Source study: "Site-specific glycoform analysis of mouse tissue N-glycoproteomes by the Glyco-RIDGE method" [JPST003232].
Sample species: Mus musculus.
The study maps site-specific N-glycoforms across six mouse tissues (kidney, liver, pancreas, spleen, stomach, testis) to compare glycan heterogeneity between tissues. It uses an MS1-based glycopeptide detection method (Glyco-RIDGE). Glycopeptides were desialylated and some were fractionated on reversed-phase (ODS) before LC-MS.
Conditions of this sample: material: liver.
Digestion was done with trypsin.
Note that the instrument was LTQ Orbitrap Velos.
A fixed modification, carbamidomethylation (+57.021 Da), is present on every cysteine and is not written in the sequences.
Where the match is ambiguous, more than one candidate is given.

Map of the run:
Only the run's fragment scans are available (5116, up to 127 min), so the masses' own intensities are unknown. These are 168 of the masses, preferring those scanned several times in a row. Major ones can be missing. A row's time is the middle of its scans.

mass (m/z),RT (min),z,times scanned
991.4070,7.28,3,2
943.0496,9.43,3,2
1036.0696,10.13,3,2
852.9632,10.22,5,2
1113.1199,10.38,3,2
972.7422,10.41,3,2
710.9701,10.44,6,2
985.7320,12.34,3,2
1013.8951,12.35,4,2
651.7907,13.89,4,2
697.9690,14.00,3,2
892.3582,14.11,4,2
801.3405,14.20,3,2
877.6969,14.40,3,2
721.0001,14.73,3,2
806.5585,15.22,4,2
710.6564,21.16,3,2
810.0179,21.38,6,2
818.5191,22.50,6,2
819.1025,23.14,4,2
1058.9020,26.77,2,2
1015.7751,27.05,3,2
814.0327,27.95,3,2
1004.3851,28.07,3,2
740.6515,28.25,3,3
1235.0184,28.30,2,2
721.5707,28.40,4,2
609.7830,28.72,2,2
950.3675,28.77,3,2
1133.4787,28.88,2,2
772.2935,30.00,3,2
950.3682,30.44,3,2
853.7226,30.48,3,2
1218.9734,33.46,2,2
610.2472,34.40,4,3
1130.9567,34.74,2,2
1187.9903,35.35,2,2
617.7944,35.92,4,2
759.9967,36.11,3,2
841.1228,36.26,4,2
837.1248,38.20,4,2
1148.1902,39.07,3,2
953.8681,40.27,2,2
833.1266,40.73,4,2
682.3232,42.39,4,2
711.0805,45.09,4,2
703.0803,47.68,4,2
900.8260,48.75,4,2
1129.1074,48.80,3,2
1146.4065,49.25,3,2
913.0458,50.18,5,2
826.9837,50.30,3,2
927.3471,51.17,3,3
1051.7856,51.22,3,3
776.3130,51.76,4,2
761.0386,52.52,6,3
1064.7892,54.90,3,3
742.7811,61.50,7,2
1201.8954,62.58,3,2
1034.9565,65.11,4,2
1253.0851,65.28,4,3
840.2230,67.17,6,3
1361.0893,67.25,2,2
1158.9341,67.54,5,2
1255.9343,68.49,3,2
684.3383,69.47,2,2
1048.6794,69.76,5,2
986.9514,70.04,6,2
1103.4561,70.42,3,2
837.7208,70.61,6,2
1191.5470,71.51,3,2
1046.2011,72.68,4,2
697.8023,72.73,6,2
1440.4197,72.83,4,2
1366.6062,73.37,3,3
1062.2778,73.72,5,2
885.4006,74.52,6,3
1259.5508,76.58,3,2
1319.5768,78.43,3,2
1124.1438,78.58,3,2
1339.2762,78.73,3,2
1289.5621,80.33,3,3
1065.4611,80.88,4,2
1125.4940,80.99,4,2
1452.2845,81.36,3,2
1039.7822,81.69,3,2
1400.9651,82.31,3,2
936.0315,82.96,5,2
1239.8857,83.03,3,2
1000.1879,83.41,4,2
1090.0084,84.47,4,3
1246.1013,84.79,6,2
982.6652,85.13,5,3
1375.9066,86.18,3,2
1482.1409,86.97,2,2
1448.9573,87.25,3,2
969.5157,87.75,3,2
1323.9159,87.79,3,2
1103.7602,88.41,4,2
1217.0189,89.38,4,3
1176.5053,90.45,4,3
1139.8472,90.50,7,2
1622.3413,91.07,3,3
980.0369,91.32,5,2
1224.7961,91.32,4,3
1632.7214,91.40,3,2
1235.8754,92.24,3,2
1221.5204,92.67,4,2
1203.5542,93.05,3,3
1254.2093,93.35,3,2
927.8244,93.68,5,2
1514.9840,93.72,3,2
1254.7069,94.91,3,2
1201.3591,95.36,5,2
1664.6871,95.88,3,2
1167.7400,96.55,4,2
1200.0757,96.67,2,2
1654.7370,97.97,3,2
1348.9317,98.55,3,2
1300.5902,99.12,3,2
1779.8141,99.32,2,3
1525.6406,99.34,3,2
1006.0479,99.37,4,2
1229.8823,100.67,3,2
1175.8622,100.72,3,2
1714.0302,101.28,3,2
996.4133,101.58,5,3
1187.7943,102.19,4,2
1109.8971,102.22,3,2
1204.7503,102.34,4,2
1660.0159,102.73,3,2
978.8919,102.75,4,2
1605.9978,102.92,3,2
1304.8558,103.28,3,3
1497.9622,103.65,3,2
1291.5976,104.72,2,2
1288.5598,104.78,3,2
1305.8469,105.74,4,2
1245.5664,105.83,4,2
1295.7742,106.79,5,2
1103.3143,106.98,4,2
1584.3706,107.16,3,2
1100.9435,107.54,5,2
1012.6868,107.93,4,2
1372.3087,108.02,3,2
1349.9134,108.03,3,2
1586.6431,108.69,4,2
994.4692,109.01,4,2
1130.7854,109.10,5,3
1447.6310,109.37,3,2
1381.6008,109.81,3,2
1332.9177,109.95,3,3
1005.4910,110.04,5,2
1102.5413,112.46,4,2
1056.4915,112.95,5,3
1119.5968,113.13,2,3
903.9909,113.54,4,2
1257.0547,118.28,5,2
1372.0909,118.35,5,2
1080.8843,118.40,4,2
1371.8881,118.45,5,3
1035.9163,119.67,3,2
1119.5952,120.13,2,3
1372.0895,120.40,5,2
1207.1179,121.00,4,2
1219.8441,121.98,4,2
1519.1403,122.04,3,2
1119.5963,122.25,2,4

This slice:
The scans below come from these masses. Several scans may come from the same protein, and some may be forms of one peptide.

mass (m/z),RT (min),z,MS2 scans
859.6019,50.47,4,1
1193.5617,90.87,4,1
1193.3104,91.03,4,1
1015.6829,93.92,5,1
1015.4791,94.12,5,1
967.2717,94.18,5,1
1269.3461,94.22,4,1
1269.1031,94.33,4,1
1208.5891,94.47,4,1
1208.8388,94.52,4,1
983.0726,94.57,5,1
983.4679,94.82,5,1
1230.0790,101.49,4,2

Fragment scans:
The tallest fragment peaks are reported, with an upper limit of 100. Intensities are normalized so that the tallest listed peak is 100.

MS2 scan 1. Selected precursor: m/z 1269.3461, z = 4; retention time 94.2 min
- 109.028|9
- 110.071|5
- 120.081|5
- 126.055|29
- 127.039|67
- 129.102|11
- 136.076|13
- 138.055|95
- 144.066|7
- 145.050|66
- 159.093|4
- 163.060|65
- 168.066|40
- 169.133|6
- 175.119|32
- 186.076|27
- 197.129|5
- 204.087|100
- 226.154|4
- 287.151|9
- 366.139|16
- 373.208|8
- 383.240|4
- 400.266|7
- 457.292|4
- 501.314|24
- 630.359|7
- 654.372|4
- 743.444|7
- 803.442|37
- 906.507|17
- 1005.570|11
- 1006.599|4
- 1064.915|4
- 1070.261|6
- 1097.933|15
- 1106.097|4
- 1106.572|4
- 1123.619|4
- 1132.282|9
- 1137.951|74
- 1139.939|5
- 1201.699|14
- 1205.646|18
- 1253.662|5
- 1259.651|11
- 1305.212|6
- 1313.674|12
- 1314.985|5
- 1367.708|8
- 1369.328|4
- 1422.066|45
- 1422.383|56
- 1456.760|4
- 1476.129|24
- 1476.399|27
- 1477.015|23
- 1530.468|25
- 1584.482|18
Explained peaks: imm F = 120.081, imm Y = 136.076, oxonium HexNAc fragment = 138.055, oxonium HexNAc fragment = 144.066, oxonium HexNAc-2H2O = 168.066, int. PV-CO = 169.133, y1 = 175.119, oxonium HexNAc-H2O = 186.076, int. PV = 197.129, oxonium HexNAc = 204.087, int. PK = 226.154, b2-NH3 = 287.151, oxonium HexHexNAc = 366.139, y3-NH3 = 383.240, y3 = 400.266, y4 = 501.314, y5 = 630.359, y6 = 743.444, b7 = 803.442, y7 = 906.507, y8 = 1005.570, Y0^3 = 1070.261, Y1^3 = 1137.951, y10 = 1201.699, Y2^3 = 1205.646, Y3^3 = 1259.651, Y4^3 = 1313.674, Y5^3 = 1367.708
Possible peptides:
1. FRVVSVDISFRPLN[+1864.6342]ETFPVVYIETPKR as its M+1 isotope - 0.90
Protein: Pregnancy zone protein (Pzp, Q61838)

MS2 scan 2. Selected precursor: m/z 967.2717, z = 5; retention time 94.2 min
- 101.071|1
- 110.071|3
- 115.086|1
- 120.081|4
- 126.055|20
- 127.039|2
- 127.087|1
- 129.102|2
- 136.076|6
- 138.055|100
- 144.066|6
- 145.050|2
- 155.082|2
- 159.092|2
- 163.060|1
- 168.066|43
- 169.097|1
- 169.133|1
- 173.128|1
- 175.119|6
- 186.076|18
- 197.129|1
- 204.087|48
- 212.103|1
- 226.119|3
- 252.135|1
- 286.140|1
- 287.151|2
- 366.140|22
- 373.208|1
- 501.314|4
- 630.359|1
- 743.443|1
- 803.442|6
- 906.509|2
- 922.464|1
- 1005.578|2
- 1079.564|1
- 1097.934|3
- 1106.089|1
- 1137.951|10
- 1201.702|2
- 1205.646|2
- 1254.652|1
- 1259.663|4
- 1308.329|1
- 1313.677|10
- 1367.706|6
Explained peaks: imm F = 120.081, imm Y = 136.076, oxonium HexNAc fragment = 138.055, oxonium HexNAc fragment = 144.066, oxonium HexNAc-2H2O = 168.066, int. PV-CO = 169.133, y1 = 175.119, oxonium HexNAc-H2O = 186.076, int. PV = 197.129, oxonium HexNAc = 204.087, b2-NH3 = 287.151, oxonium HexHexNAc = 366.140, y4 = 501.314, y5 = 630.359, y6 = 743.443, b7 = 803.442, y7 = 906.509, y8 = 1005.578, Y1^3 = 1137.951, y10 = 1201.702, Y2^3 = 1205.646, Y3^3 = 1259.663, Y4^3 = 1313.677, Y5^3 = 1367.706
Possible peptides:
1. FRVVSVDISFRPLN[+1622.5816]ETFPVVYIETPKR as its M+1 isotope - 0.90
Protein: Pregnancy zone protein (Pzp, Q61838)

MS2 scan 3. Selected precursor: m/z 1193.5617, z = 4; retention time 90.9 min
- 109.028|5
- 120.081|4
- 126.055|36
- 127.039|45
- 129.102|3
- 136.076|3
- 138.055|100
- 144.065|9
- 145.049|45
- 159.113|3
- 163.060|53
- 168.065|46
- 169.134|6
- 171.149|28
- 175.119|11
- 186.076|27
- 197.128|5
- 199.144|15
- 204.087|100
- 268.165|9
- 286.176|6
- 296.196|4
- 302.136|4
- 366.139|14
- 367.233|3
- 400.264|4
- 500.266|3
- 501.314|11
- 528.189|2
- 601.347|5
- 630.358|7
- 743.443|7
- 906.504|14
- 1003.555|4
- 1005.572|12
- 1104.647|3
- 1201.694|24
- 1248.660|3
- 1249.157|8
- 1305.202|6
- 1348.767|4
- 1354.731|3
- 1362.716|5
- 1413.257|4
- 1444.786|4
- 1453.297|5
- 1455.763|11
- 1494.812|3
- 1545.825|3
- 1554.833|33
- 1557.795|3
Explained peaks: imm F = 120.081, imm Y = 136.076, oxonium HexNAc fragment = 138.055, oxonium HexNAc fragment = 144.065, oxonium HexNAc-2H2O = 168.065, int. PV-CO = 169.134, a2 = 171.149, y1 = 175.119, oxonium HexNAc-H2O = 186.076, int. PV = 197.128, b2 = 199.144, oxonium HexNAc = 204.087, b3-H2O = 268.165, b3 = 286.176, int. PVV = 296.196, int. SVD = 302.136, oxonium HexHexNAc = 366.139, b4-H2O = 367.233, y3 = 400.264, b5 = 500.266, y4 = 501.314, oxonium Hex2HexNAc = 528.189, y10^2 = 601.347, y5 = 630.358, y6 = 743.443, y7 = 906.504, b9 = 1003.555, y8 = 1005.572, y9 = 1104.647, y10 = 1201.694, y11 = 1348.767, Y0^2 = 1453.297, Y1^2 = 1554.833
Possible peptides:
1. VVSVDISFRPLN[+1864.6342]ETFPVVYIETPKR as its M+1 isotope - 0.90
Protein: Pregnancy zone protein (Pzp, Q61838)

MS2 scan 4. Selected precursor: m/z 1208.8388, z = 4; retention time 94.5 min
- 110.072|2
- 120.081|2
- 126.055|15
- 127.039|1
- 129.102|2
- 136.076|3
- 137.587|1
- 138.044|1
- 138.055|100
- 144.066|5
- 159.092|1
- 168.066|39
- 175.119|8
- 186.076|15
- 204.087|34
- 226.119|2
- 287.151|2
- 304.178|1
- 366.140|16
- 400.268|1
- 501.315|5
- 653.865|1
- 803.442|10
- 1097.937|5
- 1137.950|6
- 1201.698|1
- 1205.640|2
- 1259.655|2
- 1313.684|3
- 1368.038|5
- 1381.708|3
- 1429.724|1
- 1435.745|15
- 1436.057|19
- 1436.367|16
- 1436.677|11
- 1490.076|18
Explained peaks: imm F = 120.081, imm Y = 136.076, oxonium HexNAc fragment = 138.055, oxonium HexNAc fragment = 144.066, oxonium HexNAc-2H2O = 168.066, y1 = 175.119, oxonium HexNAc-H2O = 186.076, oxonium HexNAc = 204.087, b2-NH3 = 287.151, b2 = 304.178, oxonium HexHexNAc = 366.140, y3 = 400.268, y4 = 501.315, b11^2 = 653.865, b7 = 803.442, Y1^3 = 1137.950, y10 = 1201.698, Y2^3 = 1205.640, Y3^3 = 1259.655, Y4^3 = 1313.684
Possible peptides:
1. FRVVSVDISFRPLN[+1622.5816]ETFPVVYIETPKR as its M+1 isotope - 0.90
Protein: Pregnancy zone protein (Pzp, Q61838)

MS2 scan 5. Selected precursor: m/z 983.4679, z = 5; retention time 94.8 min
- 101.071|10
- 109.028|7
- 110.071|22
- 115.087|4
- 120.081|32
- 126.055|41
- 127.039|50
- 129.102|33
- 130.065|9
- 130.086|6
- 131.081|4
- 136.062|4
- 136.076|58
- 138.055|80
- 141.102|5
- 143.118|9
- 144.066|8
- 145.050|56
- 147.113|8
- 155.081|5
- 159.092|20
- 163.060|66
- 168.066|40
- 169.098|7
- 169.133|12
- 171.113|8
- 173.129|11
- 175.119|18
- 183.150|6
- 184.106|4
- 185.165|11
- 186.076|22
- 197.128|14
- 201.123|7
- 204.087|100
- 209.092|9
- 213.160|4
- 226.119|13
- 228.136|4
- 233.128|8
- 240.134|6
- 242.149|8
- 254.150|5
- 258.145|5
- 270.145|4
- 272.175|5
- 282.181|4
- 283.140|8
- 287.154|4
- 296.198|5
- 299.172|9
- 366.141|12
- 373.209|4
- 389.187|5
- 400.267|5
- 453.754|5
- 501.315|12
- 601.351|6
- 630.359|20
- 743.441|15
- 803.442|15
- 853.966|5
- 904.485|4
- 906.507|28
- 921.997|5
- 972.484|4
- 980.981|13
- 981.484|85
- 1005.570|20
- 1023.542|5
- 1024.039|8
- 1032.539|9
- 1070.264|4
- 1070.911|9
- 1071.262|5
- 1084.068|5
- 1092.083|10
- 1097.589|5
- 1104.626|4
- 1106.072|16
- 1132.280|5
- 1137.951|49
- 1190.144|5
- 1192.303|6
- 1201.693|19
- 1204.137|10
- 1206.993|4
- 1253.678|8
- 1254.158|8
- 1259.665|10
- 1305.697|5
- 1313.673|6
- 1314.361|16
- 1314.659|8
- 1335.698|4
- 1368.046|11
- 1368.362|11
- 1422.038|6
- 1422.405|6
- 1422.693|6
Explained peaks: imm F = 120.081, imm Y = 136.076, oxonium HexNAc fragment = 138.055, oxonium HexNAc fragment = 144.066, oxonium HexNAc-2H2O = 168.066, int. PV-CO = 169.133, int. IS-CO = 173.129, y1 = 175.119, oxonium HexNAc-H2O = 186.076, int. PV = 197.128, int. IS = 201.123, oxonium HexNAc = 204.087, int. LN = 228.136, b2-NH3 = 287.154, int. PVV = 296.198, oxonium HexHexNAc = 366.141, y3 = 400.267, y7^2 = 453.754, y4 = 501.315, y10^2 = 601.351, y5 = 630.359, y6 = 743.441, b7 = 803.442, Y2^4 = 904.485, y7 = 906.507, b16-H2O^2 = 921.997, y8 = 1005.570, Y0^3 = 1070.264, Y1^3 = 1137.951, y10 = 1201.693, Y3^3 = 1259.665, Y4^3 = 1313.673
Possible peptides:
1. FRVVSVDISFRPLN[+1702.5813]ETFPVVYIETPKR as its M+2 isotope - 0.90
Protein: Pregnancy zone protein (Pzp, Q61838)

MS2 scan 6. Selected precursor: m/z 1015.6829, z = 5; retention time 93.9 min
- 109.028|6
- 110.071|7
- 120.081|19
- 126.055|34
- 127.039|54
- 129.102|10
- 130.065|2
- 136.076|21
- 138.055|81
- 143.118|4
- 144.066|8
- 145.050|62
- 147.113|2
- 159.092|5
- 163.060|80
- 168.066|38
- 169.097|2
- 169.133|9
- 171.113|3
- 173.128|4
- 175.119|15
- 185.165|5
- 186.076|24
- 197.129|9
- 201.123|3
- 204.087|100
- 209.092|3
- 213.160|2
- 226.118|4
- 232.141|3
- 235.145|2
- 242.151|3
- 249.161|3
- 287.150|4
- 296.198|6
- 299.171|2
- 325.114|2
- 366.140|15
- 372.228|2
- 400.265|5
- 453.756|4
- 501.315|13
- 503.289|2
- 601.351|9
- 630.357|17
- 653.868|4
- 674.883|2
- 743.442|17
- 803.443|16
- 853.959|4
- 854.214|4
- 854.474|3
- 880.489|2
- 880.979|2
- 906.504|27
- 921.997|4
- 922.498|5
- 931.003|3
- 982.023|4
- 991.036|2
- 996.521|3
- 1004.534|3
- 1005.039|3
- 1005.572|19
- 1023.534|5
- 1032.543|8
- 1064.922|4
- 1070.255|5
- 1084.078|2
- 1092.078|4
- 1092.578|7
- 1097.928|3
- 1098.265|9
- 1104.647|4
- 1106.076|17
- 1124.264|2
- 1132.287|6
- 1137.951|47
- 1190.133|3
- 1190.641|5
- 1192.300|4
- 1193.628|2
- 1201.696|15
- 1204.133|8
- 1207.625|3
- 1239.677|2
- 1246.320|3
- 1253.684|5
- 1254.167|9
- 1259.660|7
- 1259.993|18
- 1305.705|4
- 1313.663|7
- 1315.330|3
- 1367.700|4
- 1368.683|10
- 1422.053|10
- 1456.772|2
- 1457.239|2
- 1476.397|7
Explained peaks: imm F = 120.081, imm Y = 136.076, oxonium HexNAc fragment = 138.055, oxonium HexNAc fragment = 144.066, oxonium HexNAc-2H2O = 168.066, int. PV-CO = 169.133, int. IS-CO = 173.128, y1 = 175.119, oxonium HexNAc-H2O = 186.076, int. PV = 197.129, int. IS = 201.123, oxonium HexNAc = 204.087, b2-NH3 = 287.150, int. PVV = 296.198, oxonium HexHexNAc = 366.140, y6^2 = 372.228, y3 = 400.265, y7^2 = 453.756, y4 = 501.315, y8^2 = 503.289, y10^2 = 601.351, y5 = 630.357, b11^2 = 653.868, y11^2 = 674.883, y6 = 743.442, b7 = 803.443, y7 = 906.504, b16-H2O^2 = 921.997, b16-NH3^2 = 922.498, b16^2 = 931.003, b17^2 = 1004.534, b17^2 M+1 = 1005.039, y8 = 1005.572, Y0^3 = 1070.255, y9 = 1104.647, Y1^3 = 1137.951, y10 = 1201.696, Y3^3 = 1259.660, Y3^3 M+1 = 1259.993, Y5^3 = 1367.700
Possible peptides:
1. FRVVSVDISFRPLN[+1864.6342]ETFPVVYIETPKR as its M+1 isotope - 0.90
Protein: Pregnancy zone protein (Pzp, Q61838)

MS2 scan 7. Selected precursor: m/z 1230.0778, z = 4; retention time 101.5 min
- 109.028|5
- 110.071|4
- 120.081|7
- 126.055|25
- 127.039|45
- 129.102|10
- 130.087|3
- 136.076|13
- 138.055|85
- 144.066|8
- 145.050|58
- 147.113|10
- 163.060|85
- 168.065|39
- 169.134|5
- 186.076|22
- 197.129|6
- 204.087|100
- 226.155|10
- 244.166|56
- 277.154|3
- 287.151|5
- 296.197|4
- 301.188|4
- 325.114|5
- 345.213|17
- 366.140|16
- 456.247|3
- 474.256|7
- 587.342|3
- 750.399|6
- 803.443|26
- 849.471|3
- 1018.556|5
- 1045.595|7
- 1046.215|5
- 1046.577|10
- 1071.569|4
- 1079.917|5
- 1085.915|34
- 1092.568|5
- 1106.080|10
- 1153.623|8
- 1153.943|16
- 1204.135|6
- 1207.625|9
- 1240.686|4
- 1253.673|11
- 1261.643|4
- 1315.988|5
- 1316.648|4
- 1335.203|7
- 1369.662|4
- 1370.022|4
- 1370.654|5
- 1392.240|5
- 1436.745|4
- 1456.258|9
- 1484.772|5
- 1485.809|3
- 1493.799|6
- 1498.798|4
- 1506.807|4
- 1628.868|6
Explained peaks: imm F = 120.081, y1-H2O = 129.102, y1-NH3 = 130.087, imm Y = 136.076, oxonium HexNAc fragment = 138.055, oxonium HexNAc fragment = 144.066, y1 = 147.113, oxonium HexNAc-2H2O = 168.065, int. PV-CO = 169.134, oxonium HexNAc-H2O = 186.076, int. PV = 197.129, oxonium HexNAc = 204.087, y2-H2O = 226.155, y2 = 244.166, int. YI = 277.154, b2-NH3 = 287.151, int. PVV = 296.197, y3 = 345.213, oxonium HexHexNAc = 366.140, y4-H2O = 456.247, y4 = 474.256, y5 = 587.342, y6 = 750.399, b7 = 803.443, y7 = 849.471, y9 = 1045.595, Y1^3 = 1085.915, Y3^3 = 1207.625, Y4^3 = 1261.643
Possible peptides:
1. FRVVSVDISFRPLN[+1864.6342]ETFPVVYIETPK - 0.90
Protein: Pregnancy zone protein (Pzp, Q61838)

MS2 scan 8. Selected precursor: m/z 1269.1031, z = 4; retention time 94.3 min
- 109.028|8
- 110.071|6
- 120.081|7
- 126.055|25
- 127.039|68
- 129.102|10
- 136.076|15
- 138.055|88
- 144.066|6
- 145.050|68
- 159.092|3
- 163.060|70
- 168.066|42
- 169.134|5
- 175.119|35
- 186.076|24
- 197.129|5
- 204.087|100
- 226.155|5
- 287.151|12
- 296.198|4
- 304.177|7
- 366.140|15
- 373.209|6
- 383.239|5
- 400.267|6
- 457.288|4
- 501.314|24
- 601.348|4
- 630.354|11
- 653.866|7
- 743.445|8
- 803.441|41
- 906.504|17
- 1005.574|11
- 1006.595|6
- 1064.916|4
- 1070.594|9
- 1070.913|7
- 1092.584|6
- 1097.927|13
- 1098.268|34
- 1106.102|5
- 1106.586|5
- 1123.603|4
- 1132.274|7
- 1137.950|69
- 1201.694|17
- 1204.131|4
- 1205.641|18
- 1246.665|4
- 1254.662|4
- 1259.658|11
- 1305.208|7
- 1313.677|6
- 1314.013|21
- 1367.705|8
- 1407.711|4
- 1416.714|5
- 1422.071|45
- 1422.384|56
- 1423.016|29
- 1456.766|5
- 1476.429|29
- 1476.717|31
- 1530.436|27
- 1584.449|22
Explained peaks: imm F = 120.081, imm Y = 136.076, oxonium HexNAc fragment = 138.055, oxonium HexNAc fragment = 144.066, oxonium HexNAc-2H2O = 168.066, int. PV-CO = 169.134, y1 = 175.119, oxonium HexNAc-H2O = 186.076, int. PV = 197.129, oxonium HexNAc = 204.087, int. PK = 226.155, b2-NH3 = 287.151, int. PVV = 296.198, b2 = 304.177, oxonium HexHexNAc = 366.140, y3-NH3 = 383.239, y3 = 400.267, y4 = 501.314, y10^2 = 601.348, y5 = 630.354, b11^2 = 653.866, y6 = 743.445, b7 = 803.441, y7 = 906.504, y8 = 1005.574, Y1^3 = 1137.950, y10 = 1201.694, Y2^3 = 1205.641, Y3^3 = 1259.658, Y4^3 = 1313.677, Y4^3 M+1 = 1314.013, Y5^3 = 1367.705
Possible peptides:
1. FRVVSVDISFRPLN[+1864.6342]ETFPVVYIETPKR - 0.90
Protein: Pregnancy zone protein (Pzp, Q61838)

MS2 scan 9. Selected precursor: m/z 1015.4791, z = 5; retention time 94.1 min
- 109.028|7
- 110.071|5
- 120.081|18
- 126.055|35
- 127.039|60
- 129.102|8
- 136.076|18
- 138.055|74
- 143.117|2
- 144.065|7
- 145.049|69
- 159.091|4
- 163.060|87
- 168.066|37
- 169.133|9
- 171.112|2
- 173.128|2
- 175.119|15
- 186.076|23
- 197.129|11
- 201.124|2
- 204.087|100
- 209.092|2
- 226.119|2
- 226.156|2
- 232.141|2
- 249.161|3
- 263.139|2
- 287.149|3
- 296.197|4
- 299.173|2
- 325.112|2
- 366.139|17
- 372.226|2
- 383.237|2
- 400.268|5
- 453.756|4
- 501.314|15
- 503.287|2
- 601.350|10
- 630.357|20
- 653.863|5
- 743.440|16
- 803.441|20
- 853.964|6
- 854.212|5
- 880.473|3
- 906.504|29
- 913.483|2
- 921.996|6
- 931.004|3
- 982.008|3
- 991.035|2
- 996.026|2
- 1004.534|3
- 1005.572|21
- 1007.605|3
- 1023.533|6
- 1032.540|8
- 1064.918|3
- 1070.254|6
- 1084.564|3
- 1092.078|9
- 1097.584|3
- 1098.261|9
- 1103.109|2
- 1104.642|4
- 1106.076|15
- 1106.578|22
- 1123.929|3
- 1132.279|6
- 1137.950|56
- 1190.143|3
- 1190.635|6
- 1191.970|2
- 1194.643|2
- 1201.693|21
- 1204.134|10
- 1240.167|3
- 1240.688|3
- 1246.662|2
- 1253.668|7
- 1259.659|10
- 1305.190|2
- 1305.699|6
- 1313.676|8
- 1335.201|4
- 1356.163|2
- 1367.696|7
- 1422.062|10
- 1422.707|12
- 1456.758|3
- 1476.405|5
Explained peaks: imm F = 120.081, imm Y = 136.076, oxonium HexNAc fragment = 138.055, oxonium HexNAc fragment = 144.065, oxonium HexNAc-2H2O = 168.066, int. PV-CO = 169.133, int. IS-CO = 173.128, y1 = 175.119, oxonium HexNAc-H2O = 186.076, int. PV = 197.129, int. IS = 201.124, oxonium HexNAc = 204.087, int. PK = 226.156, int. VY = 263.139, b2-NH3 = 287.149, int. PVV = 296.197, oxonium HexHexNAc = 366.139, y6^2 = 372.226, y3-NH3 = 383.237, y3 = 400.268, y7^2 = 453.756, y4 = 501.314, y8^2 = 503.287, y10^2 = 601.350, y5 = 630.357, b11^2 = 653.863, y6 = 743.440, b7 = 803.441, b15^2 = 880.473, y7 = 906.504, b16-H2O^2 = 921.996, b16^2 = 931.004, b17-NH3^2 = 996.026, b17^2 = 1004.534, y8 = 1005.572, Y0^3 = 1070.254, y9 = 1104.642, Y1^3 = 1137.950, y10 = 1201.693, Y3^3 = 1259.659, Y4^3 = 1313.676, Y5^3 = 1367.696
Possible peptides:
1. FRVVSVDISFRPLN[+1864.6342]ETFPVVYIETPKR - 0.90
Protein: Pregnancy zone protein (Pzp, Q61838)

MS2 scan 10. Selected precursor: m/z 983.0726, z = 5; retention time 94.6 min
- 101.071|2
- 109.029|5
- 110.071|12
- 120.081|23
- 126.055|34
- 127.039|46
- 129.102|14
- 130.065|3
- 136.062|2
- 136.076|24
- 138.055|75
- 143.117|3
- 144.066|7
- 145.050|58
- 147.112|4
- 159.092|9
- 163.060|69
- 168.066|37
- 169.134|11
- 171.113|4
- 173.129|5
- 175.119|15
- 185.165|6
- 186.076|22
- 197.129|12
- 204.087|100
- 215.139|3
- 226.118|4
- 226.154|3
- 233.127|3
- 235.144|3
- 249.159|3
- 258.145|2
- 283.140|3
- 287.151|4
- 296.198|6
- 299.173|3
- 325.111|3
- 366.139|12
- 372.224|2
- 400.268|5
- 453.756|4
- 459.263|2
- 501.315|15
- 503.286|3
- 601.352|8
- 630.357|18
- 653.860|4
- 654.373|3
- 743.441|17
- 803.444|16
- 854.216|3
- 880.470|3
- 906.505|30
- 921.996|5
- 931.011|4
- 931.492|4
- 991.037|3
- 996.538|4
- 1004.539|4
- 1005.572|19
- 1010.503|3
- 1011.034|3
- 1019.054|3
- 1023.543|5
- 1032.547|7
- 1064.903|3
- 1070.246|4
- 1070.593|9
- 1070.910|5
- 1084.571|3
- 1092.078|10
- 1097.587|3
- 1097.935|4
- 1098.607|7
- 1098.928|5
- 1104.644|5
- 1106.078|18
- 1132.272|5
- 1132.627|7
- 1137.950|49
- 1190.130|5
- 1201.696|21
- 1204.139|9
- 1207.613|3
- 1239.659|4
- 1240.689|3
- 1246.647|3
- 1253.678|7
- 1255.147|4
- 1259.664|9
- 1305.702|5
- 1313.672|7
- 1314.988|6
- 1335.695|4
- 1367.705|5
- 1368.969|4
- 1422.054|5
Explained peaks: imm F = 120.081, imm Y = 136.076, oxonium HexNAc fragment = 138.055, oxonium HexNAc fragment = 144.066, oxonium HexNAc-2H2O = 168.066, int. PV-CO = 169.134, y1 = 175.119, oxonium HexNAc-H2O = 186.076, int. PV = 197.129, oxonium HexNAc = 204.087, int. PK = 226.154, b2-NH3 = 287.151, int. PVV = 296.198, oxonium HexHexNAc = 366.139, y6^2 = 372.224, y3 = 400.268, y7^2 = 453.756, int. PVVY = 459.263, y4 = 501.315, y8^2 = 503.286, y10^2 = 601.352, y5 = 630.357, y6 = 743.441, b7 = 803.444, b15^2 = 880.470, y7 = 906.505, b16-H2O^2 = 921.996, b16^2 = 931.011, b17^2 = 1004.539, y8 = 1005.572, Y0^3 = 1070.246, y9 = 1104.644, Y1^3 = 1137.950, y10 = 1201.696, Y3^3 = 1259.664, Y4^3 = 1313.672, Y5^3 = 1367.705
Possible peptides:
1. FRVVSVDISFRPLN[+1702.5813]ETFPVVYIETPKR - 0.90
Protein: Pregnancy zone protein (Pzp, Q61838)

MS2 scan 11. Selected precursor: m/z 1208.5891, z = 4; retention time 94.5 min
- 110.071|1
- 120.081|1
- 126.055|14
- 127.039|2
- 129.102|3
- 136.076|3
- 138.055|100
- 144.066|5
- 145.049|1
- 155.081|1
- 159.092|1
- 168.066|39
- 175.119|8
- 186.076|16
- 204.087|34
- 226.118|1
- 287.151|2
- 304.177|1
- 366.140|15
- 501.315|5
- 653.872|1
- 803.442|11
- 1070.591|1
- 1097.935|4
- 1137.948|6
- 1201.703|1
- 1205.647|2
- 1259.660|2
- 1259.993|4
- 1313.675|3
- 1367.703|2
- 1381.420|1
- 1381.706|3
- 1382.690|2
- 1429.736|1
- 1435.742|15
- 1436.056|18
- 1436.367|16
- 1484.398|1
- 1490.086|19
Explained peaks: imm F = 120.081, imm Y = 136.076, oxonium HexNAc fragment = 138.055, oxonium HexNAc fragment = 144.066, oxonium HexNAc-2H2O = 168.066, y1 = 175.119, oxonium HexNAc-H2O = 186.076, oxonium HexNAc = 204.087, b2-NH3 = 287.151, b2 = 304.177, oxonium HexHexNAc = 366.140, y4 = 501.315, b11^2 = 653.872, b7 = 803.442, Y1^3 = 1137.948, y10 = 1201.703, Y2^3 = 1205.647, Y3^3 = 1259.660, Y3^3 M+1 = 1259.993, Y4^3 = 1313.675, Y5^3 = 1367.703
Possible peptides:
1. FRVVSVDISFRPLN[+1622.5816]ETFPVVYIETPKR - 0.90
Protein: Pregnancy zone protein (Pzp, Q61838)

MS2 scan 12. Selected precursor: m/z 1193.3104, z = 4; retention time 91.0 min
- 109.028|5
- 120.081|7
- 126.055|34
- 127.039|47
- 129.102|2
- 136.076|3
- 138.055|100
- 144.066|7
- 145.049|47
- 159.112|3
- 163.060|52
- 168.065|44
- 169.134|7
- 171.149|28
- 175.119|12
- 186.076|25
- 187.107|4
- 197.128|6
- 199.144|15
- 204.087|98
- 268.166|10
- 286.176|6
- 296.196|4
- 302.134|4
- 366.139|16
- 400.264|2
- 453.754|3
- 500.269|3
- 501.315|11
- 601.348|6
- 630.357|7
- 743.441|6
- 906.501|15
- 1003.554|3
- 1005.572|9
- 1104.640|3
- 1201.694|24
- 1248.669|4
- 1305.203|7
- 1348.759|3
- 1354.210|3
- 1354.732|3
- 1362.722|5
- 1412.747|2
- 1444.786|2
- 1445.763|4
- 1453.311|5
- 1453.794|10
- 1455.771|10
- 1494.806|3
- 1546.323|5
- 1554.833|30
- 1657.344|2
Explained peaks: imm F = 120.081, imm Y = 136.076, oxonium HexNAc fragment = 138.055, oxonium HexNAc fragment = 144.066, int. VS-CO = 159.112, oxonium HexNAc-2H2O = 168.065, int. PV-CO = 169.134, a2 = 171.149, y1 = 175.119, oxonium HexNAc-H2O = 186.076, int. VS = 187.107, int. PV = 197.128, b2 = 199.144, oxonium HexNAc = 204.087, b3-H2O = 268.166, b3 = 286.176, int. PVV = 296.196, int. SVD = 302.134, oxonium HexHexNAc = 366.139, y3 = 400.264, y7^2 = 453.754, b5 = 500.269, y4 = 501.315, y10^2 = 601.348, y5 = 630.357, y6 = 743.441, y7 = 906.501, b9 = 1003.554, y8 = 1005.572, y9 = 1104.640, y10 = 1201.694, y11 = 1348.759, y23^2 = 1354.210, Y0^2 = 1453.311, Y1^2 = 1554.833
Possible peptides:
1. VVSVDISFRPLN[+1864.6342]ETFPVVYIETPKR - 0.90
Protein: Pregnancy zone protein (Pzp, Q61838)

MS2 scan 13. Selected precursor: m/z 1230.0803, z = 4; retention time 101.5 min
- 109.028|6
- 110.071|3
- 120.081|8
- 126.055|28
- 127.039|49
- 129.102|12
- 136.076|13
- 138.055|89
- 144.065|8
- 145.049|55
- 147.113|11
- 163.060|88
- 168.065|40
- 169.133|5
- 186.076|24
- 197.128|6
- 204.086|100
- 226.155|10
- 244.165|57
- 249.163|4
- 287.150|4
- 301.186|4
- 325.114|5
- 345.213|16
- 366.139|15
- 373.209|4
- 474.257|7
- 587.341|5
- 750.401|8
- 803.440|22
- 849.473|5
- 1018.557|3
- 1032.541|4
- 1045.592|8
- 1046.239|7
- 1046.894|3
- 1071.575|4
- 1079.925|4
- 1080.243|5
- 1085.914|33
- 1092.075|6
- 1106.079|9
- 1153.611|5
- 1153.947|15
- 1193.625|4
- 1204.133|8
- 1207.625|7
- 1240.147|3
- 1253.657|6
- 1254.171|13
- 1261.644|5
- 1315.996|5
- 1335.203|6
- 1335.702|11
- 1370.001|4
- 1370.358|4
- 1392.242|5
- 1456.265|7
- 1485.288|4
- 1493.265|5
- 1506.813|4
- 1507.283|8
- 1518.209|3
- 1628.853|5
Explained peaks: imm F = 120.081, y1-H2O = 129.102, imm Y = 136.076, oxonium HexNAc fragment = 138.055, oxonium HexNAc fragment = 144.065, y1 = 147.113, oxonium HexNAc-2H2O = 168.065, int. PV-CO = 169.133, oxonium HexNAc-H2O = 186.076, int. PV = 197.128, oxonium HexNAc = 204.086, y2-H2O = 226.155, y2 = 244.165, b2-NH3 = 287.150, y3 = 345.213, oxonium HexHexNAc = 366.139, y4 = 474.257, y5 = 587.341, y6 = 750.401, b7 = 803.440, y7 = 849.473, y9 = 1045.592, Y1^3 = 1085.914, Y2^3 = 1153.611, Y2^3 M+1 = 1153.947, Y3^3 = 1207.625, Y4^3 = 1261.644
Possible peptides:
1. FRVVSVDISFRPLN[+1864.6342]ETFPVVYIETPK - 0.90
Protein: Pregnancy zone protein (Pzp, Q61838)

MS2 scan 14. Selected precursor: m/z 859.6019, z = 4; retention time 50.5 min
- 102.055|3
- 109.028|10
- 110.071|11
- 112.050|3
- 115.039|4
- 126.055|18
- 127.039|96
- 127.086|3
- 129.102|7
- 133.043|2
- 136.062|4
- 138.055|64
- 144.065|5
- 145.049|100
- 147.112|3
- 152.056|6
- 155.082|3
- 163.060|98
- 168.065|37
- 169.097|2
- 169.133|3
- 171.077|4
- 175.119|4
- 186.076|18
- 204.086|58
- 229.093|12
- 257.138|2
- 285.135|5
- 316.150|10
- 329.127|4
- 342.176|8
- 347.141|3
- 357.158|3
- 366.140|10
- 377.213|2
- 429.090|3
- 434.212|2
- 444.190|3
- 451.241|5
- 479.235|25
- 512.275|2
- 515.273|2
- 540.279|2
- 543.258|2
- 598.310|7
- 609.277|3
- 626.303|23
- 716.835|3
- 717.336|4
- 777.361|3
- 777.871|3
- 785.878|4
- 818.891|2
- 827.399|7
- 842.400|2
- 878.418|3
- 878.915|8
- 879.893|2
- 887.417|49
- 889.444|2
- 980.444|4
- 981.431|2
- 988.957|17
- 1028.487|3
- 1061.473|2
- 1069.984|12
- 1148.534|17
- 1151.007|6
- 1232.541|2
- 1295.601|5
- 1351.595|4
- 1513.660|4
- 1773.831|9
Explained peaks: imm H = 110.071, int. PG-CO = 127.086, oxonium HexNAc fragment = 138.055, oxonium HexNAc fragment = 144.065, int. PG = 155.082, oxonium HexNAc-2H2O = 168.065, y1 = 175.119, oxonium HexNAc-H2O = 186.076, oxonium HexNAc = 204.086, b2 = 229.093, int. HF-CO = 257.138, int. HF = 285.135, b3 = 342.176, oxonium HexHexNAc = 366.140, y3 = 377.213, a4 = 451.241, b4 = 479.235, y4 = 540.279, a5 = 598.310, b5-NH3 = 609.277, b5 = 626.303, Y0^2 = 785.878, Y1^2 = 887.417, Y2^2 = 988.957, Y3^2 = 1069.984, Y4^2 = 1151.007, Y1 = 1773.831
Possible peptides:
1. NNIHFPGHN[+1864.6342]YTTR - 0.90
Protein: P2X purinoceptor 7 (P2rx7, Q9Z1M0)

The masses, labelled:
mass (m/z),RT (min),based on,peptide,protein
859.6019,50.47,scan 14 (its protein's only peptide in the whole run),NNIHFPGHN[+1864.6342]YTTR,P2rx7 (rests on one peptide)
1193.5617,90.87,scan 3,VVSVDISFRPLN[+1864.6342]ETFPVVYIETPKR as its M+1 isotope,Pzp
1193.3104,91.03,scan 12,VVSVDISFRPLN[+1864.6342]ETFPVVYIETPKR,Pzp
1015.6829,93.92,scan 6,FRVVSVDISFRPLN[+1864.6342]ETFPVVYIETPKR as its M+1 isotope,Pzp
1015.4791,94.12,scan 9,FRVVSVDISFRPLN[+1864.6342]ETFPVVYIETPKR,Pzp
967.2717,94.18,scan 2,FRVVSVDISFRPLN[+1622.5816]ETFPVVYIETPKR as its M+1 isotope,Pzp
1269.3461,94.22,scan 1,FRVVSVDISFRPLN[+1864.6342]ETFPVVYIETPKR as its M+1 isotope,Pzp
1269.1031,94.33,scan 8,FRVVSVDISFRPLN[+1864.6342]ETFPVVYIETPKR,Pzp
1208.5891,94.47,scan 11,FRVVSVDISFRPLN[+1622.5816]ETFPVVYIETPKR,Pzp
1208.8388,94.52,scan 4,FRVVSVDISFRPLN[+1622.5816]ETFPVVYIETPKR as its M+1 isotope,Pzp
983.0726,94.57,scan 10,FRVVSVDISFRPLN[+1702.5813]ETFPVVYIETPKR,Pzp
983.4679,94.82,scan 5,FRVVSVDISFRPLN[+1702.5813]ETFPVVYIETPKR as its M+2 isotope,Pzp
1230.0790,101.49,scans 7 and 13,FRVVSVDISFRPLN[+1864.6342]ETFPVVYIETPK,Pzp

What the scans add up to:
- Scans 1, 2, 3, 4, 5, 6, 7, 8, 9, 10, 11, 12 and 13: 3 peptides of Pregnancy zone protein (Pzp, Q61838). These scans cover residues 144-170 of its 1495 residues.